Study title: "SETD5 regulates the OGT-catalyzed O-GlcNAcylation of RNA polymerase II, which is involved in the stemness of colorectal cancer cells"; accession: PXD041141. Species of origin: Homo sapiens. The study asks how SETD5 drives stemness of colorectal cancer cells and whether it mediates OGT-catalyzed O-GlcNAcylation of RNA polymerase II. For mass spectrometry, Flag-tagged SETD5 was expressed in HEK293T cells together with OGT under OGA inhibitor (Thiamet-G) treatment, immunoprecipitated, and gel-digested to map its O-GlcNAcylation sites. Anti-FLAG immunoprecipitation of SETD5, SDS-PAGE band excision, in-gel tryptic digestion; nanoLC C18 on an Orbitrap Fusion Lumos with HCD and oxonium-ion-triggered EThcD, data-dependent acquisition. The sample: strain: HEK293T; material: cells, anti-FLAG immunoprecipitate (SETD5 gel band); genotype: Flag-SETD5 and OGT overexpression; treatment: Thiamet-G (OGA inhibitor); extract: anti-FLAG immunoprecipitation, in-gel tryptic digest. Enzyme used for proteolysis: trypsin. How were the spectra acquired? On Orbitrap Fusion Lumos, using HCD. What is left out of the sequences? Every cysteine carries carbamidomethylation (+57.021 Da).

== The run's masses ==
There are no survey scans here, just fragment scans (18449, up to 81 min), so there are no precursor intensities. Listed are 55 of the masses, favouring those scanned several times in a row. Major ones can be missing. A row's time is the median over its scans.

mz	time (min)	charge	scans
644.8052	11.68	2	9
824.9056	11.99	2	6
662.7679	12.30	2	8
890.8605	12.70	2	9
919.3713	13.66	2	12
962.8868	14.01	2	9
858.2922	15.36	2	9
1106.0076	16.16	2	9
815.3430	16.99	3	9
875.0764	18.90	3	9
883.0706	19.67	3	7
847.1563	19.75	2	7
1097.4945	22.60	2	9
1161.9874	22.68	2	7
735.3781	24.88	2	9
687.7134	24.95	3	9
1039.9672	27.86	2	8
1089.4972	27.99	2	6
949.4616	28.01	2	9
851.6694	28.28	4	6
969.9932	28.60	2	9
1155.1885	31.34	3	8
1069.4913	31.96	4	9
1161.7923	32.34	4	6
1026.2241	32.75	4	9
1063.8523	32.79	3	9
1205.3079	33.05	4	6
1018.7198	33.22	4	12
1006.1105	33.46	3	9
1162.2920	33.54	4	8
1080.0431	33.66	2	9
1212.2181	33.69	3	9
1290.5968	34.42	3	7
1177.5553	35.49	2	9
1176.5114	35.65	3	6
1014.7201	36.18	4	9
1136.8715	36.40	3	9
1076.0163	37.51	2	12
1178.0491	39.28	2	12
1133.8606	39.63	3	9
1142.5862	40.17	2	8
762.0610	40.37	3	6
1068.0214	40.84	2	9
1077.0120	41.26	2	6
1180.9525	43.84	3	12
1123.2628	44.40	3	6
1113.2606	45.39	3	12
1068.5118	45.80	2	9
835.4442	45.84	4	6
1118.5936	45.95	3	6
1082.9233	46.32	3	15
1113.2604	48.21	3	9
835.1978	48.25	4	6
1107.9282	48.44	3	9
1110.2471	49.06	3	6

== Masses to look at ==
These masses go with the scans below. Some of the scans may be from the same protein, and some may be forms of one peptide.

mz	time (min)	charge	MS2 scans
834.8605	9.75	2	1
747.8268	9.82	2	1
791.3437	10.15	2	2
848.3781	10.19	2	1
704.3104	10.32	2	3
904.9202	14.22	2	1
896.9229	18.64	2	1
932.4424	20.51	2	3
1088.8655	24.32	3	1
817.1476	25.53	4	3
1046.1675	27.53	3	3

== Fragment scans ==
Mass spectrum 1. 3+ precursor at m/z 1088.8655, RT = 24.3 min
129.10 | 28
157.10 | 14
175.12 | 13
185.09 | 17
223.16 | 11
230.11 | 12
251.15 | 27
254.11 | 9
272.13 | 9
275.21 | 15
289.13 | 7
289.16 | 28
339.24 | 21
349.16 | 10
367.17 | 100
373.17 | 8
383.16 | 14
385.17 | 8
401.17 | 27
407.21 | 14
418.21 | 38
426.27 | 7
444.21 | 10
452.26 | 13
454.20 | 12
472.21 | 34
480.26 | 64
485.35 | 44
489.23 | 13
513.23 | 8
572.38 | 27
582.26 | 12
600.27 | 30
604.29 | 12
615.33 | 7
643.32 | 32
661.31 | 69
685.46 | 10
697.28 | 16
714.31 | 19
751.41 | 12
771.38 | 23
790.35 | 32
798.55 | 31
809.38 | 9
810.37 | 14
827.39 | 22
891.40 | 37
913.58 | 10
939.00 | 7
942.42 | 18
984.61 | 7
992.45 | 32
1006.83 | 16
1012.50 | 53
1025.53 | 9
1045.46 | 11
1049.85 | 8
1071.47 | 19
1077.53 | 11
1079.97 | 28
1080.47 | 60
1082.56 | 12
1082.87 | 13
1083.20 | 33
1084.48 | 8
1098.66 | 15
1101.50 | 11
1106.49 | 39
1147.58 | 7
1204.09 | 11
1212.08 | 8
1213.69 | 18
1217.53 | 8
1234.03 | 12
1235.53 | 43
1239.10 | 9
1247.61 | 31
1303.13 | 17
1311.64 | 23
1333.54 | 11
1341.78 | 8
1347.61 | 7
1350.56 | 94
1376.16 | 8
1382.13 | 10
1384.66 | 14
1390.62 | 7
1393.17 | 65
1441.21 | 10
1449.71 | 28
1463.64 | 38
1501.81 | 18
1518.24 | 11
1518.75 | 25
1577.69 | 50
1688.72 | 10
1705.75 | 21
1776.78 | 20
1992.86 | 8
Ranked matches:
- TQHLYQSNENSSSSSICKDNADLLSPLKK (confidence 99%)
From: Histone-lysine N-methyltransferase SETD5 (SETD5, Q9C0A6)
What each peak is: y1-H2O 129.10; b2 230.11; y2 275.21; int PLK 339.24; b3-H2O 349.16; b3 367.17; int SPLK 426.27; a4 452.26; b4 480.26; y4 485.35; y5 572.38; a5 615.33; b5 643.32; y6 685.46; y13²⁺ 751.41; b6 771.38; y7 798.55; y8 913.58; y9 984.61; y27³⁺ 1012.50; y19²⁺ 1025.53; y20²⁺ 1082.56; parent-H2O³⁺ 1082.87; parent-NH3³⁺ 1083.20; b9-NH3 1084.48; y10 1098.66; b9 1101.50; y22²⁺ 1204.09; y11 1213.69; b22²⁺ 1234.03; y23-NH3²⁺ 1239.10; y23²⁺ 1247.61; y24-NH3²⁺ 1303.13; y24²⁺ 1311.64; y12 1341.78; b25-NH3²⁺ 1382.13; y25-NH3²⁺ 1384.66; b25²⁺ 1390.62; y25²⁺ 1393.17; y26-NH3²⁺ 1441.21; y26²⁺ 1449.71; y13 1501.81; y27²⁺ 1518.24; y27²⁺ iso1 1518.75

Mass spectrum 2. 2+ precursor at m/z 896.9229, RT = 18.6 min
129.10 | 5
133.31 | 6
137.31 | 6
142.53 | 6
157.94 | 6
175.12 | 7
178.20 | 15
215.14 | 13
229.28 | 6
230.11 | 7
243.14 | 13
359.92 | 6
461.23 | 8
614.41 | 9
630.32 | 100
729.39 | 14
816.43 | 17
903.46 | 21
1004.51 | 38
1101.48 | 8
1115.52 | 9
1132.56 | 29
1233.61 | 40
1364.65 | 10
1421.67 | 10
Ranked matches:
- LEEGMTQTSSVPQETR (confidence 99%)
From: Histone-lysine N-methyltransferase SETD5 (SETD5, Q9C0A6)
What each peak is: y1 175.12; a2 215.14; int TQ 230.11; b2 243.14; y5 630.32; y6 729.39; y7 816.43; y8 903.46; y9 1004.51; y10 1132.56; y11 1233.61; y12 1364.65; y13 1421.67

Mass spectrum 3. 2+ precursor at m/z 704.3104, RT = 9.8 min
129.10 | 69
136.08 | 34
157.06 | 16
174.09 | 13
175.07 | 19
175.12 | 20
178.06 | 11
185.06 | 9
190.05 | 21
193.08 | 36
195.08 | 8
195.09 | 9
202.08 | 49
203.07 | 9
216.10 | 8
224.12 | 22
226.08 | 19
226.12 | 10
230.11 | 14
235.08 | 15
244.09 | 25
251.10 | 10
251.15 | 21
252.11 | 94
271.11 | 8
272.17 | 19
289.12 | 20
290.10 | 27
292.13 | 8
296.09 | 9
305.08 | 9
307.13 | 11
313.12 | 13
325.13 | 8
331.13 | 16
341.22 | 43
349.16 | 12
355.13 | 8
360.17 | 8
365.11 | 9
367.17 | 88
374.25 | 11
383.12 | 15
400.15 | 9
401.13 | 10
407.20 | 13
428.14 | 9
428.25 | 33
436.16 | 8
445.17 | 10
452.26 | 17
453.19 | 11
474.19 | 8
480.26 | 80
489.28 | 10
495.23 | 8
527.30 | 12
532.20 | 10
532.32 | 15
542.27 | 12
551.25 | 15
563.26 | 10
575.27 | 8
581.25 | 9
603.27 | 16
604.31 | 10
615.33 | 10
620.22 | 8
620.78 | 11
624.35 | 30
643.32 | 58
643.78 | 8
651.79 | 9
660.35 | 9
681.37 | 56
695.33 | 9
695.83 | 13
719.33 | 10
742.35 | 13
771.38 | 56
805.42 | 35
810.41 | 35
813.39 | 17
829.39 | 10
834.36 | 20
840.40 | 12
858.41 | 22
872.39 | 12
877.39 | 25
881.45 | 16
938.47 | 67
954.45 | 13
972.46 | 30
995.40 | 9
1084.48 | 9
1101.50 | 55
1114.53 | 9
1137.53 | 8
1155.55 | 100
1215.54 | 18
Compared with scan 1, this peptide measures about 1856.97 Da lighter. The peaks in common include scan 1's b2, b3, b4, b5, b6 and b9.
Ranked matches:
- TQHLYQSNENSS (confidence 99%)
From: Histone-lysine N-methyltransferase SETD5 (SETD5, Q9C0A6)
What each peak is: immonium Y 136.08; y2-H2O 175.07; y2 193.08; b2 230.11; y3-H2O 289.12; y3-NH3 290.10; y3 307.13; int SNE-H2O 313.12; int SNE 331.13; b3-H2O 349.16; b3 367.17; int SNEN 445.17; a4 452.26; b4 480.26; y5-H2O 532.20; int QHLY 542.27; b9²⁺ 551.25; y10-NH3²⁺ 581.25; a5 615.33; y6-NH3 620.22; b5 643.32; b11²⁺ 651.79; b6 771.38; b7-H2O 840.40; b7 858.41; b8-H2O 954.45; b8 972.46; b9-NH3 1084.48; b9 1101.50; b10 1215.54

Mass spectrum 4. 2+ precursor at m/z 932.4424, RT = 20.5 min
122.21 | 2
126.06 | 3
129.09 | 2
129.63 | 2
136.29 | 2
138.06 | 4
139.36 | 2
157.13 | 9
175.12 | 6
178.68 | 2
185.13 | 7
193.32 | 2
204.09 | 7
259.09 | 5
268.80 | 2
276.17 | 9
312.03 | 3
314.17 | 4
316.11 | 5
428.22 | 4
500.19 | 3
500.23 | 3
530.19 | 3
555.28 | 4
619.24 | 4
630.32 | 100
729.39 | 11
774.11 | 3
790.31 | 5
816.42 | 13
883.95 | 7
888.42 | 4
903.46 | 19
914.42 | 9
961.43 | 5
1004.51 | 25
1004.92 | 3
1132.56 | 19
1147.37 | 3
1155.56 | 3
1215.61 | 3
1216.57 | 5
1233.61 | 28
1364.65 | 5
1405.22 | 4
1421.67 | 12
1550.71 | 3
Relative to scan 2, the neutral mass is about 71.04 Da heavier. Shared peaks include that scan's y6, y7, y8, y9, y10, y11, y12 and y13. Moved by the same mass: scan 2's b2 to 314.17 (b3 here).
Ranked matches:
- ALEEGMTQTSSVPQETR (confidence 99%)
From: Histone-lysine N-methyltransferase SETD5 (SETD5, Q9C0A6)
What each peak is: a2 157.13; y1 175.12; b2 185.13; int EE 259.09; y2 276.17; b3 314.17; int EEG 316.11; b5 500.23; y5 630.32; y6 729.39; y7 816.42; y16-NH3²⁺ 888.42; y8 903.46; b9 961.43; y9 1004.51; y10 1132.56; y11-H2O 1215.61; y11 1233.61; y12 1364.65; y13 1421.67; y14 1550.71

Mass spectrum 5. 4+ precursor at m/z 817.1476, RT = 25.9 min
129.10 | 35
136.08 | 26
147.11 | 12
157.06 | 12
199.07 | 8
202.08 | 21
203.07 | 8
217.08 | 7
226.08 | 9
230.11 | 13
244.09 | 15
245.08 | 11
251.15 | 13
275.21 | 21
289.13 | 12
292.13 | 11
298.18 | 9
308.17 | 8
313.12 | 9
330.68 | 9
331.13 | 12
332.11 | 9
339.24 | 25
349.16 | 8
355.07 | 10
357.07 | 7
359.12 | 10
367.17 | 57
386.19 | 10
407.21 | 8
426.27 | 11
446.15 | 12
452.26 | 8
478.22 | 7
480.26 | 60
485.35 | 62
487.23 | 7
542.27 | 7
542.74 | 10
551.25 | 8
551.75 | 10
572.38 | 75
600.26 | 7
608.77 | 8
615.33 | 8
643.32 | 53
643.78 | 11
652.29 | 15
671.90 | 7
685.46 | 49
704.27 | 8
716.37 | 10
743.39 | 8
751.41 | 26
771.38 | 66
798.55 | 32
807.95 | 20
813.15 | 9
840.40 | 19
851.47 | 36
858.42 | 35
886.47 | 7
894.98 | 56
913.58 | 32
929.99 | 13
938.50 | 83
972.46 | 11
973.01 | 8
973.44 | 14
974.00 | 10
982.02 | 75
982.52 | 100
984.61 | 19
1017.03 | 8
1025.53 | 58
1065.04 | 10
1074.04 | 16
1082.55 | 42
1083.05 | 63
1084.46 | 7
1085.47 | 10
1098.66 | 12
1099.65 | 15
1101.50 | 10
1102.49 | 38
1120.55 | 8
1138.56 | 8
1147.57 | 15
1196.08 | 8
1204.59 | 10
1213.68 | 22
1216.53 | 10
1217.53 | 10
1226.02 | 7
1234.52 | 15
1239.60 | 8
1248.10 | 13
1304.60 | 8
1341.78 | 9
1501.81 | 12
Relative to scan 1, this peptide measures about 0.99 Da heavier. Shared peaks include scan 1's y9, y10, y11, y12, y13, y13²⁺, y19²⁺ and y20²⁺. Moved by the same mass, divided by the ion's charge: that scan's b9 to 1102.49, b22²⁺ to 1234.52, y22²⁺ to 1204.59, y23²⁺ to 1248.10.
Ranked matches:
- TQHLYQSN[+0.9840]ENSSSSSICKDNADLLSPLKK (confidence 70%)
- TQHLYQSNEN[+0.9840]SSSSSICKDNADLLSPLKK (confidence 25%)
The doubt is over which residue is modified.
From: Histone-lysine N-methyltransferase SETD5 (SETD5, Q9C0A6)
What each peak is, assuming the first: y1-H2O 129.10; immonium Y 136.08; y1 147.11; int NS 202.08; int SN[+0.9840] 203.07; int N[+0.9840]E-CO 217.08; int EN-H2O 226.08; b2 230.11; int EN 244.09; int N[+0.9840]E 245.08; int HL 251.15; y2 275.21; int CK 289.13; int YQ 292.13; int LSP 298.18; int QSN[+0.9840]-H2O 313.12; int QSN[+0.9840] 331.13; int SN[+0.9840]E 332.11; int PLK 339.24; b3-H2O 349.16; int N[+0.9840]EN 359.12; b3 367.17; b6²⁺ 386.19; int SPLK 426.27; int SN[+0.9840]EN 446.15; a4 452.26; b8-H2O²⁺ 478.22; b4 480.26; y4 485.35; b8²⁺ 487.23; int QHLY 542.27; b9-H2O²⁺ 542.74; b9²⁺ 551.75; y5 572.38; b10-NH3²⁺ 600.26; b10²⁺ 608.77; a5 615.33; b5 643.32; b11²⁺ 652.29; y6 685.46; y13²⁺ 751.41; b6 771.38; y7 798.55; y14²⁺ 807.95; b7-H2O 840.40; y15²⁺ 851.47; b7 858.42; y16-NH3²⁺ 886.47; y16²⁺ 894.98; y8 913.58; y17-NH3²⁺ 929.99; y17²⁺ 938.50; y18-H2O²⁺ 973.01; b8 973.44; y18²⁺ 982.02; y18²⁺ iso1 982.52; y9 984.61; y19-NH3²⁺ 1017.03; y19²⁺ 1025.53; y20-NH3²⁺ 1074.04; y20²⁺ 1082.55; y20²⁺ iso1 1083.05; b19²⁺ 1084.46; y10 1098.66; y10 iso1 1099.65; b9 1102.49; y21-NH3²⁺ 1138.56; y22-NH3²⁺ 1196.08; y22²⁺ 1204.59; y11 1213.68; b10 1216.53; b10 iso1 1217.53; b22-NH3²⁺ 1226.02; b22²⁺ 1234.52; y23-NH3²⁺ 1239.60; y23²⁺ 1248.10; y12 1341.78; y13 1501.81

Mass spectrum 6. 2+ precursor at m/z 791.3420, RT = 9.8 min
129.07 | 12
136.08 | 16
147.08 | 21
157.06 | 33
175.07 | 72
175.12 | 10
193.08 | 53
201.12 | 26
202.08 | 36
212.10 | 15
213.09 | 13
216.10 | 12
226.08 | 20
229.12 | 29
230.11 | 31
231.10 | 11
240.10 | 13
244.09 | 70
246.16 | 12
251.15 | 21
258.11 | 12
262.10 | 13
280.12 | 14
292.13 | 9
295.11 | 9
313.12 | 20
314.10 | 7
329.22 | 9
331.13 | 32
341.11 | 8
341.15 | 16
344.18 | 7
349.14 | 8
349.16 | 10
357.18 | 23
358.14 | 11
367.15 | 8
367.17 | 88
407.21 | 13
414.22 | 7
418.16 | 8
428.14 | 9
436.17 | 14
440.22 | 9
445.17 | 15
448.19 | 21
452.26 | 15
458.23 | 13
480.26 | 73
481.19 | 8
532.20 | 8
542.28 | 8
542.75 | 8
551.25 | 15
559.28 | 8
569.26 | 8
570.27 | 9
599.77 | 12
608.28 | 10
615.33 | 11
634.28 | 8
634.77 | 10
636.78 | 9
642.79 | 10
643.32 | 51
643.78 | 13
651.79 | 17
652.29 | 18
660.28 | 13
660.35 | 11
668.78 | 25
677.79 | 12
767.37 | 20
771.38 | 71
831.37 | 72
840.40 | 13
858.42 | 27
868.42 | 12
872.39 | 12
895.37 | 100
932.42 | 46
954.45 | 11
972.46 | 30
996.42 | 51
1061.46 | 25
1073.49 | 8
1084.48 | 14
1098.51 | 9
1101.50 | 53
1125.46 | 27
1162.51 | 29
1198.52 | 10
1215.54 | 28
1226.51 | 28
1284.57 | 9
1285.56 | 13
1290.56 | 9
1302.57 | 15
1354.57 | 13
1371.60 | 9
Compared with scan 3, the neutral mass is about 174.06 Da heavier. The peaks in common include scan 3's b6, b7, b8, b9, b9²⁺, b10, b11²⁺ and y2. Moved by the same mass: that scan's y3 to 481.19 (y5 here).
Ranked matches:
- TQHLYQSNENSSSS (confidence 99%)
From: Histone-lysine N-methyltransferase SETD5 (SETD5, Q9C0A6)
What each peak is: immonium Y 136.08; y2-H2O 175.07; y2 193.08; int SN 202.08; b2-H2O 212.10; b2-NH3 213.09; int QS 216.10; int NE-H2O 226.08; b2 230.11; int NE 244.09; int HL 251.15; y3-H2O 262.10; y3 280.12; int YQ 292.13; int SNE-H2O 313.12; int SNE 331.13; y4-H2O 349.14; b3-H2O 349.16; int NEN 358.14; y4 367.15; b3 367.17; int HLY 414.22; int ENSS 418.16; int SNEN 445.17; a4 452.26; b4 480.26; y5 481.19; int QHLY 542.28; b9-NH3²⁺ 542.75; b9²⁺ 551.25; b10-NH3²⁺ 599.77; b10²⁺ 608.28; a5 615.33; b11-H2O²⁺ 642.79; b5 643.32; b11²⁺ 651.79; b11²⁺ iso1 652.29; b6 771.38; b7-H2O 840.40; b7 858.42; b8-H2O 954.45; b8 972.46; b9-NH3 1084.48; b9 1101.50; b10-NH3 1198.52; b10 1215.54; b11-H2O 1284.57; b11-NH3 1285.56; b11 1302.57; b12-H2O 1371.60

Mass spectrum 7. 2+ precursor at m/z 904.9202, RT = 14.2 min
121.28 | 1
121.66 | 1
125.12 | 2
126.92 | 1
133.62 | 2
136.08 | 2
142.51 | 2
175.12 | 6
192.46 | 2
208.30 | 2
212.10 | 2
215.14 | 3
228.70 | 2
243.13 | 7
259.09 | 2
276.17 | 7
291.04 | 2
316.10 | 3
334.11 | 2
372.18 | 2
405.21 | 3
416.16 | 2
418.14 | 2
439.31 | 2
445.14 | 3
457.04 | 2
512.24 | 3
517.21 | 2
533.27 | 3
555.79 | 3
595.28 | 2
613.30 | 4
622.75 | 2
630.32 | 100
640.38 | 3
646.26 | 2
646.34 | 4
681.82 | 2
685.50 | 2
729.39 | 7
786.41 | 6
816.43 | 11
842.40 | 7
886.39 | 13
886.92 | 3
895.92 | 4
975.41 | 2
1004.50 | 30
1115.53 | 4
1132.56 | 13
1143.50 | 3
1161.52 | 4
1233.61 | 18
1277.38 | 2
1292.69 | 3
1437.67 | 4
Against scan 2, the neutral mass is about 15.99 Da heavier. Recurring here: that scan's b2, y1, y5, y6, y7, y9, y10 and y11. Moved by the same mass: scan 2's y13 to 1437.67.
Ranked matches:
- LEEGM[+15.9949]TQTSSVPQETR (confidence 99%)
From: Histone-lysine N-methyltransferase SETD5 (SETD5, Q9C0A6)
What each peak is: y1 175.12; a2 215.14; b2 243.13; int EE 259.09; y2 276.17; int EGM[+15.9949]-H2O 316.10; int EGM[+15.9949] 334.11; b3 372.18; y3 405.21; b5-CH4SO 512.24; y4 533.27; y5-NH3 613.30; y5 630.32; y12-H2O²⁺ 681.82; y6 729.39; y7 816.43; parent-H2O²⁺ 895.92; b9-H2O 975.41; y9 1004.50; y10-NH3 1115.53; y10 1132.56; b11-H2O 1161.52; y11 1233.61; y13 1437.67

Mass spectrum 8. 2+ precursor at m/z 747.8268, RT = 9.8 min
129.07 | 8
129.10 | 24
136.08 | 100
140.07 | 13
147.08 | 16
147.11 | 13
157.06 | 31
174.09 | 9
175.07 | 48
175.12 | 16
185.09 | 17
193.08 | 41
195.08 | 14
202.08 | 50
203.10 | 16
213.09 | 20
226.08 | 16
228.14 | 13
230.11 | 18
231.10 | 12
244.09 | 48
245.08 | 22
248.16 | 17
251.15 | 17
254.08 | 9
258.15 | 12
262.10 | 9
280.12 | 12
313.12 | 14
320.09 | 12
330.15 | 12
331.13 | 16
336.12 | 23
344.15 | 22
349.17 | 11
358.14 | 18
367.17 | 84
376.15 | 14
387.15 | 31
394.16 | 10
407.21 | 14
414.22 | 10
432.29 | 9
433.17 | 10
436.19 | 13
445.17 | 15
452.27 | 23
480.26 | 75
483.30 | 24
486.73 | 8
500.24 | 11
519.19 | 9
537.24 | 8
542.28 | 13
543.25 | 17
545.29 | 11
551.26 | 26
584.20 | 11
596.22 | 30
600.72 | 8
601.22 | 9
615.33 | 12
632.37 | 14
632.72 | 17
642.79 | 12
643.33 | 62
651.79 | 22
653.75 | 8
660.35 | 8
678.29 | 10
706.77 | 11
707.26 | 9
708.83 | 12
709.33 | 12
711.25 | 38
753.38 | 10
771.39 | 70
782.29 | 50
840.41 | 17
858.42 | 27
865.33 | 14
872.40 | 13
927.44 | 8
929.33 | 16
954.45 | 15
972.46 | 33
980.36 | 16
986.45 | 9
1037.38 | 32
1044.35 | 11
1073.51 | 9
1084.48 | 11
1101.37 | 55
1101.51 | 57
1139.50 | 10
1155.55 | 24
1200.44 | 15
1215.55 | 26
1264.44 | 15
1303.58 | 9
Compared with scan 6, this peptide measures about 87.03 Da lighter. Shared peaks include that scan's b7, b8, b9, b9²⁺, b10, b11²⁺, y2 and y3. Moved by the same mass: that scan's y5 to 394.16 (y4 here).
Ranked matches:
- TQHLYQSNENSSS (confidence 99%)
From: Histone-lysine N-methyltransferase SETD5 (SETD5, Q9C0A6)
What each peak is: immonium Y 136.08; int SN-CO 174.09; y2-H2O 175.07; y2 193.08; int SN 202.08; b2-NH3 213.09; int NE-H2O 226.08; b2 230.11; int NE 244.09; int HL 251.15; y3-H2O 262.10; y3 280.12; int SNE-H2O 313.12; int SNE 331.13; b3-H2O 349.17; int NEN 358.14; b3 367.17; y4-H2O 376.15; y4 394.16; int HLY 414.22; int SNEN 445.17; a4 452.27; b4 480.26; b8²⁺ 486.73; int QHLY 542.28; b9²⁺ 551.26; a5 615.33; b11-H2O²⁺ 642.79; b5 643.33; b11²⁺ 651.79; y7-NH3 707.26; b6-H2O 753.38; b6 771.39; b7-H2O 840.41; b7 858.42; b8-H2O 954.45; b8 972.46; a9 1073.51; b9-NH3 1084.48; b9 1101.51; b10 1215.55

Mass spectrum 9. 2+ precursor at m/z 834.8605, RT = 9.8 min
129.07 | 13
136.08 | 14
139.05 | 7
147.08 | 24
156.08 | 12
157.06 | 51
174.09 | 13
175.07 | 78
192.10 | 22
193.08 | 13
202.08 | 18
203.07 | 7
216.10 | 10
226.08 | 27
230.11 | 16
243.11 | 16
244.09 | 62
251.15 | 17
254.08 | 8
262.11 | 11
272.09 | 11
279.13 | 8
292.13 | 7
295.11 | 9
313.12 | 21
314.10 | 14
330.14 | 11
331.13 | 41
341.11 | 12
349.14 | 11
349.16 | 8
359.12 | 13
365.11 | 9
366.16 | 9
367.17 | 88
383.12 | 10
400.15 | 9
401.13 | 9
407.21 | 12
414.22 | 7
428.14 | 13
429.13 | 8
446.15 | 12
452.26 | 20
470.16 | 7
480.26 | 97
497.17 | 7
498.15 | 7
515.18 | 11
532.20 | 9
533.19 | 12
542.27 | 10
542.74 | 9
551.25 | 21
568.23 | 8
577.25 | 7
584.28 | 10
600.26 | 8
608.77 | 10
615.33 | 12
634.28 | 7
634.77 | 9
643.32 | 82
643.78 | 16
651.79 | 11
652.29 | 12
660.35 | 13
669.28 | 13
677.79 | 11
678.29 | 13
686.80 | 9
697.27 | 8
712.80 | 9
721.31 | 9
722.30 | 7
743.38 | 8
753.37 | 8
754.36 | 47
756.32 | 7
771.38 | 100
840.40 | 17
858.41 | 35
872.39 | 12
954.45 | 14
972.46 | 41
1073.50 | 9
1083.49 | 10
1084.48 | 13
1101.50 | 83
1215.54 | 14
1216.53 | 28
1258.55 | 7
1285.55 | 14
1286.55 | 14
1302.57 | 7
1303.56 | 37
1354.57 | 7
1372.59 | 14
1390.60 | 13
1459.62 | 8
Relative to scan 6, this peptide measures about 87.04 Da heavier. Recurring here: scan 6's b7, b8, b9, b9²⁺, b10, b11, b11²⁺ and y2. Moved by the same mass: that scan's y5 to 568.23 (y6 here).
Ranked matches:
- TQHLYQSNENSSSSS (confidence 99%)
From: Histone-lysine N-methyltransferase SETD5 (SETD5, Q9C0A6)
What each peak is: immonium Y 136.08; int SN-CO 174.09; y2-H2O 175.07; y2 193.08; int SN 202.08; int QS 216.10; int NE-H2O 226.08; b2 230.11; int NE 244.09; int HL 251.15; y3-H2O 262.11; int YQ 292.13; int SNE-H2O 313.12; int QSN 330.14; int SNE 331.13; y4-H2O 349.14; b3-H2O 349.16; b3 367.17; int HLY 414.22; a4 452.26; b4 480.26; int QHLY 542.27; b9-NH3²⁺ 542.74; b9²⁺ 551.25; y6 568.23; a5 615.33; b5 643.32; b11²⁺ 651.79; b12-NH3²⁺ 686.80; y7 697.27; a6 743.38; b6-H2O 753.37; b6-NH3 754.36; b6 771.38; b7-H2O 840.40; b7 858.41; b8-H2O 954.45; b8 972.46; a9 1073.50; b9-H2O 1083.49; b9-NH3 1084.48; b9 1101.50; b10 1215.54; b11-NH3 1285.55; b11-NH3 iso1 1286.55; b11 1302.57; b12-NH3 1372.59; b13-NH3 1459.62

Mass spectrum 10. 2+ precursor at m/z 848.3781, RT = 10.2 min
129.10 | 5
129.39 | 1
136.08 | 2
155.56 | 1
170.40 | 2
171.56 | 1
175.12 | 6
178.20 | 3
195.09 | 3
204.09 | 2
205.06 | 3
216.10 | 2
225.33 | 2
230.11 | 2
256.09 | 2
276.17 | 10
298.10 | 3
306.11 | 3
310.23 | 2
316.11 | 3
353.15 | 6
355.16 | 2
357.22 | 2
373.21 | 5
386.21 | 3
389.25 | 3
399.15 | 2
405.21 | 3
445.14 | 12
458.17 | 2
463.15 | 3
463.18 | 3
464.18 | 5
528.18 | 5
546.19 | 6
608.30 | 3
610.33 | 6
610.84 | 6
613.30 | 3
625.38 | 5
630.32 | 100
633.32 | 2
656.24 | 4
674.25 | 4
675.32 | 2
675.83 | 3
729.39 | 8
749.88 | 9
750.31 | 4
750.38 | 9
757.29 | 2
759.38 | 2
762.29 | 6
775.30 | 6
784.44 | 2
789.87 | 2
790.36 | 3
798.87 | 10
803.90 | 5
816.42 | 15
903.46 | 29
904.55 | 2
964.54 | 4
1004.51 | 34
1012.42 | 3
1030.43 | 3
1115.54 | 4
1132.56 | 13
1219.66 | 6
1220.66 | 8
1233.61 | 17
Relative to scan 7, this peptide measures about 113.08 Da lighter. The peaks in common include scan 7's y2, y3, y5, y6, y7, y9, y10 and y11.
Ranked matches:
- EEGM[+15.9949]TQTSSVPQETR (confidence 99%)
From: Histone-lysine N-methyltransferase SETD5 (SETD5, Q9C0A6)
What each peak is: y1 175.12; int GM[+15.9949] 205.06; int TQ 230.11; y2 276.17; b3-H2O 298.10; int GM[+15.9949]T 306.11; b3 316.11; int PQE 355.16; b4-CH4SO 399.15; y3 405.21; b4-H2O 445.14; b4 463.15; b5-H2O 546.19; y11-H2O²⁺ 608.30; y5-NH3 613.30; y5 630.32; b6-H2O 674.25; y6 729.39; b7-H2O 775.30; y7 816.42; y8 903.46; y9 1004.51; y10-NH3 1115.54; y10 1132.56; y11 1233.61

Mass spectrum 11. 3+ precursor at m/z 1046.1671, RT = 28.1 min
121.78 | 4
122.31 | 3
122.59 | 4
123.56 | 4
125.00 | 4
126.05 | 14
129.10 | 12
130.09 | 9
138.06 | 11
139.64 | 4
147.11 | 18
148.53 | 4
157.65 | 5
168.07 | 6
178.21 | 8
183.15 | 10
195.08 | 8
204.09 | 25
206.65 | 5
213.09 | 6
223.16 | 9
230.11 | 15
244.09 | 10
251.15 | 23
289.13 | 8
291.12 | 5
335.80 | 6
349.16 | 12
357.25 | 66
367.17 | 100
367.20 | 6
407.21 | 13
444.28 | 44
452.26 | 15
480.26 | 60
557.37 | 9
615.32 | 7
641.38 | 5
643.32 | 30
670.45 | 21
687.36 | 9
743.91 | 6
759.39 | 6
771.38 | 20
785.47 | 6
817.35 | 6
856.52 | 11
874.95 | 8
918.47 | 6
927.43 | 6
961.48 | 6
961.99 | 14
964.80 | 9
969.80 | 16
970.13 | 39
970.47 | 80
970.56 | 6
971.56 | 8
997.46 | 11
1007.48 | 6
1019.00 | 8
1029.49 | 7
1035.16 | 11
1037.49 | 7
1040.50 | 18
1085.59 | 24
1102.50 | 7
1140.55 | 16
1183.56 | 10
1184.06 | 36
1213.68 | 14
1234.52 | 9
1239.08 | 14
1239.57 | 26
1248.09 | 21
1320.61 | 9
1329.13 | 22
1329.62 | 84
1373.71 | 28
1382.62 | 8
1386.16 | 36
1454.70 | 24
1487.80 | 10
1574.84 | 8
Compared with scan 1, this peptide measures about 128.10 Da lighter. Shared peaks include that scan's b2, b3, b4, b5 and b6. Moved by the same mass: scan 1's y2 to 147.11 (y1 here), y4 to 357.25 (y3 here), y5 to 444.28 (y4 here), y6 to 557.37 (y5 here), y7 to 670.45 (y6 here).
Ranked matches:
- TQHLYQSNENSSSSSICKDNADLLSPLK (confidence 99%)
From: Histone-lysine N-methyltransferase SETD5 (SETD5, Q9C0A6)
What each peak is: y1-H2O 129.10; y1-NH3 130.09; y1 147.11; b2-NH3 213.09; int HL-CO 223.16; b2 230.11; int NE 244.09; int HL 251.15; int CK 289.13; b3-H2O 349.16; y3 357.25; b3 367.17; y4 444.28; a4 452.26; b4 480.26; y5 557.37; a5 615.32; b5 643.32; y6 670.45; y12²⁺ 687.36; y13²⁺ 743.91; b6 771.38; y7 785.47; b15-NH3²⁺ 817.35; y8 856.52; y18²⁺ 961.48; y18²⁺ iso1 961.99; y26³⁺ 969.80; y26³⁺ iso1 970.13; y26³⁺ iso2 970.47; y9 970.56; parent-NH3³⁺ 1040.50; y10 1085.59; y22²⁺ 1183.56; y11 1213.68; y23-NH3²⁺ 1239.08; y23-NH3²⁺ iso1 1239.57; y24-NH3²⁺ 1320.61; y24²⁺ 1329.13; y12 1373.71

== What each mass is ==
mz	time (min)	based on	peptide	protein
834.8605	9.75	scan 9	TQHLYQSNENSSSSS	SETD5
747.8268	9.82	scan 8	TQHLYQSNENSSS	SETD5
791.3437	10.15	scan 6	TQHLYQSNENSSSS	SETD5
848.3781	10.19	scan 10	EEGM[+15.9949]TQTSSVPQETR	SETD5
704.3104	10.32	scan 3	TQHLYQSNENSS	SETD5
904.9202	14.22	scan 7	LEEGM[+15.9949]TQTSSVPQETR	SETD5
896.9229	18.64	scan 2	LEEGMTQTSSVPQETR	SETD5
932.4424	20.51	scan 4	ALEEGMTQTSSVPQETR	SETD5
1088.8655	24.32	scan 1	TQHLYQSNENSSSSSICKDNADLLSPLKK	SETD5
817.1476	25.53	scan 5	TQHLYQSN[+0.9840]ENSSSSSICKDNADLLSPLKK (site uncertain)	SETD5
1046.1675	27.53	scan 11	TQHLYQSNENSSSSSICKDNADLLSPLK	SETD5

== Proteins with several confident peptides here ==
- Scans 1, 2, 3, 4, 5, 6, 7, 8, 9, 10 and 11: 9 peptides of Histone-lysine N-methyltransferase SETD5 (SETD5, Q9C0A6). These scans cover residues 788-833 of its 1442 residues.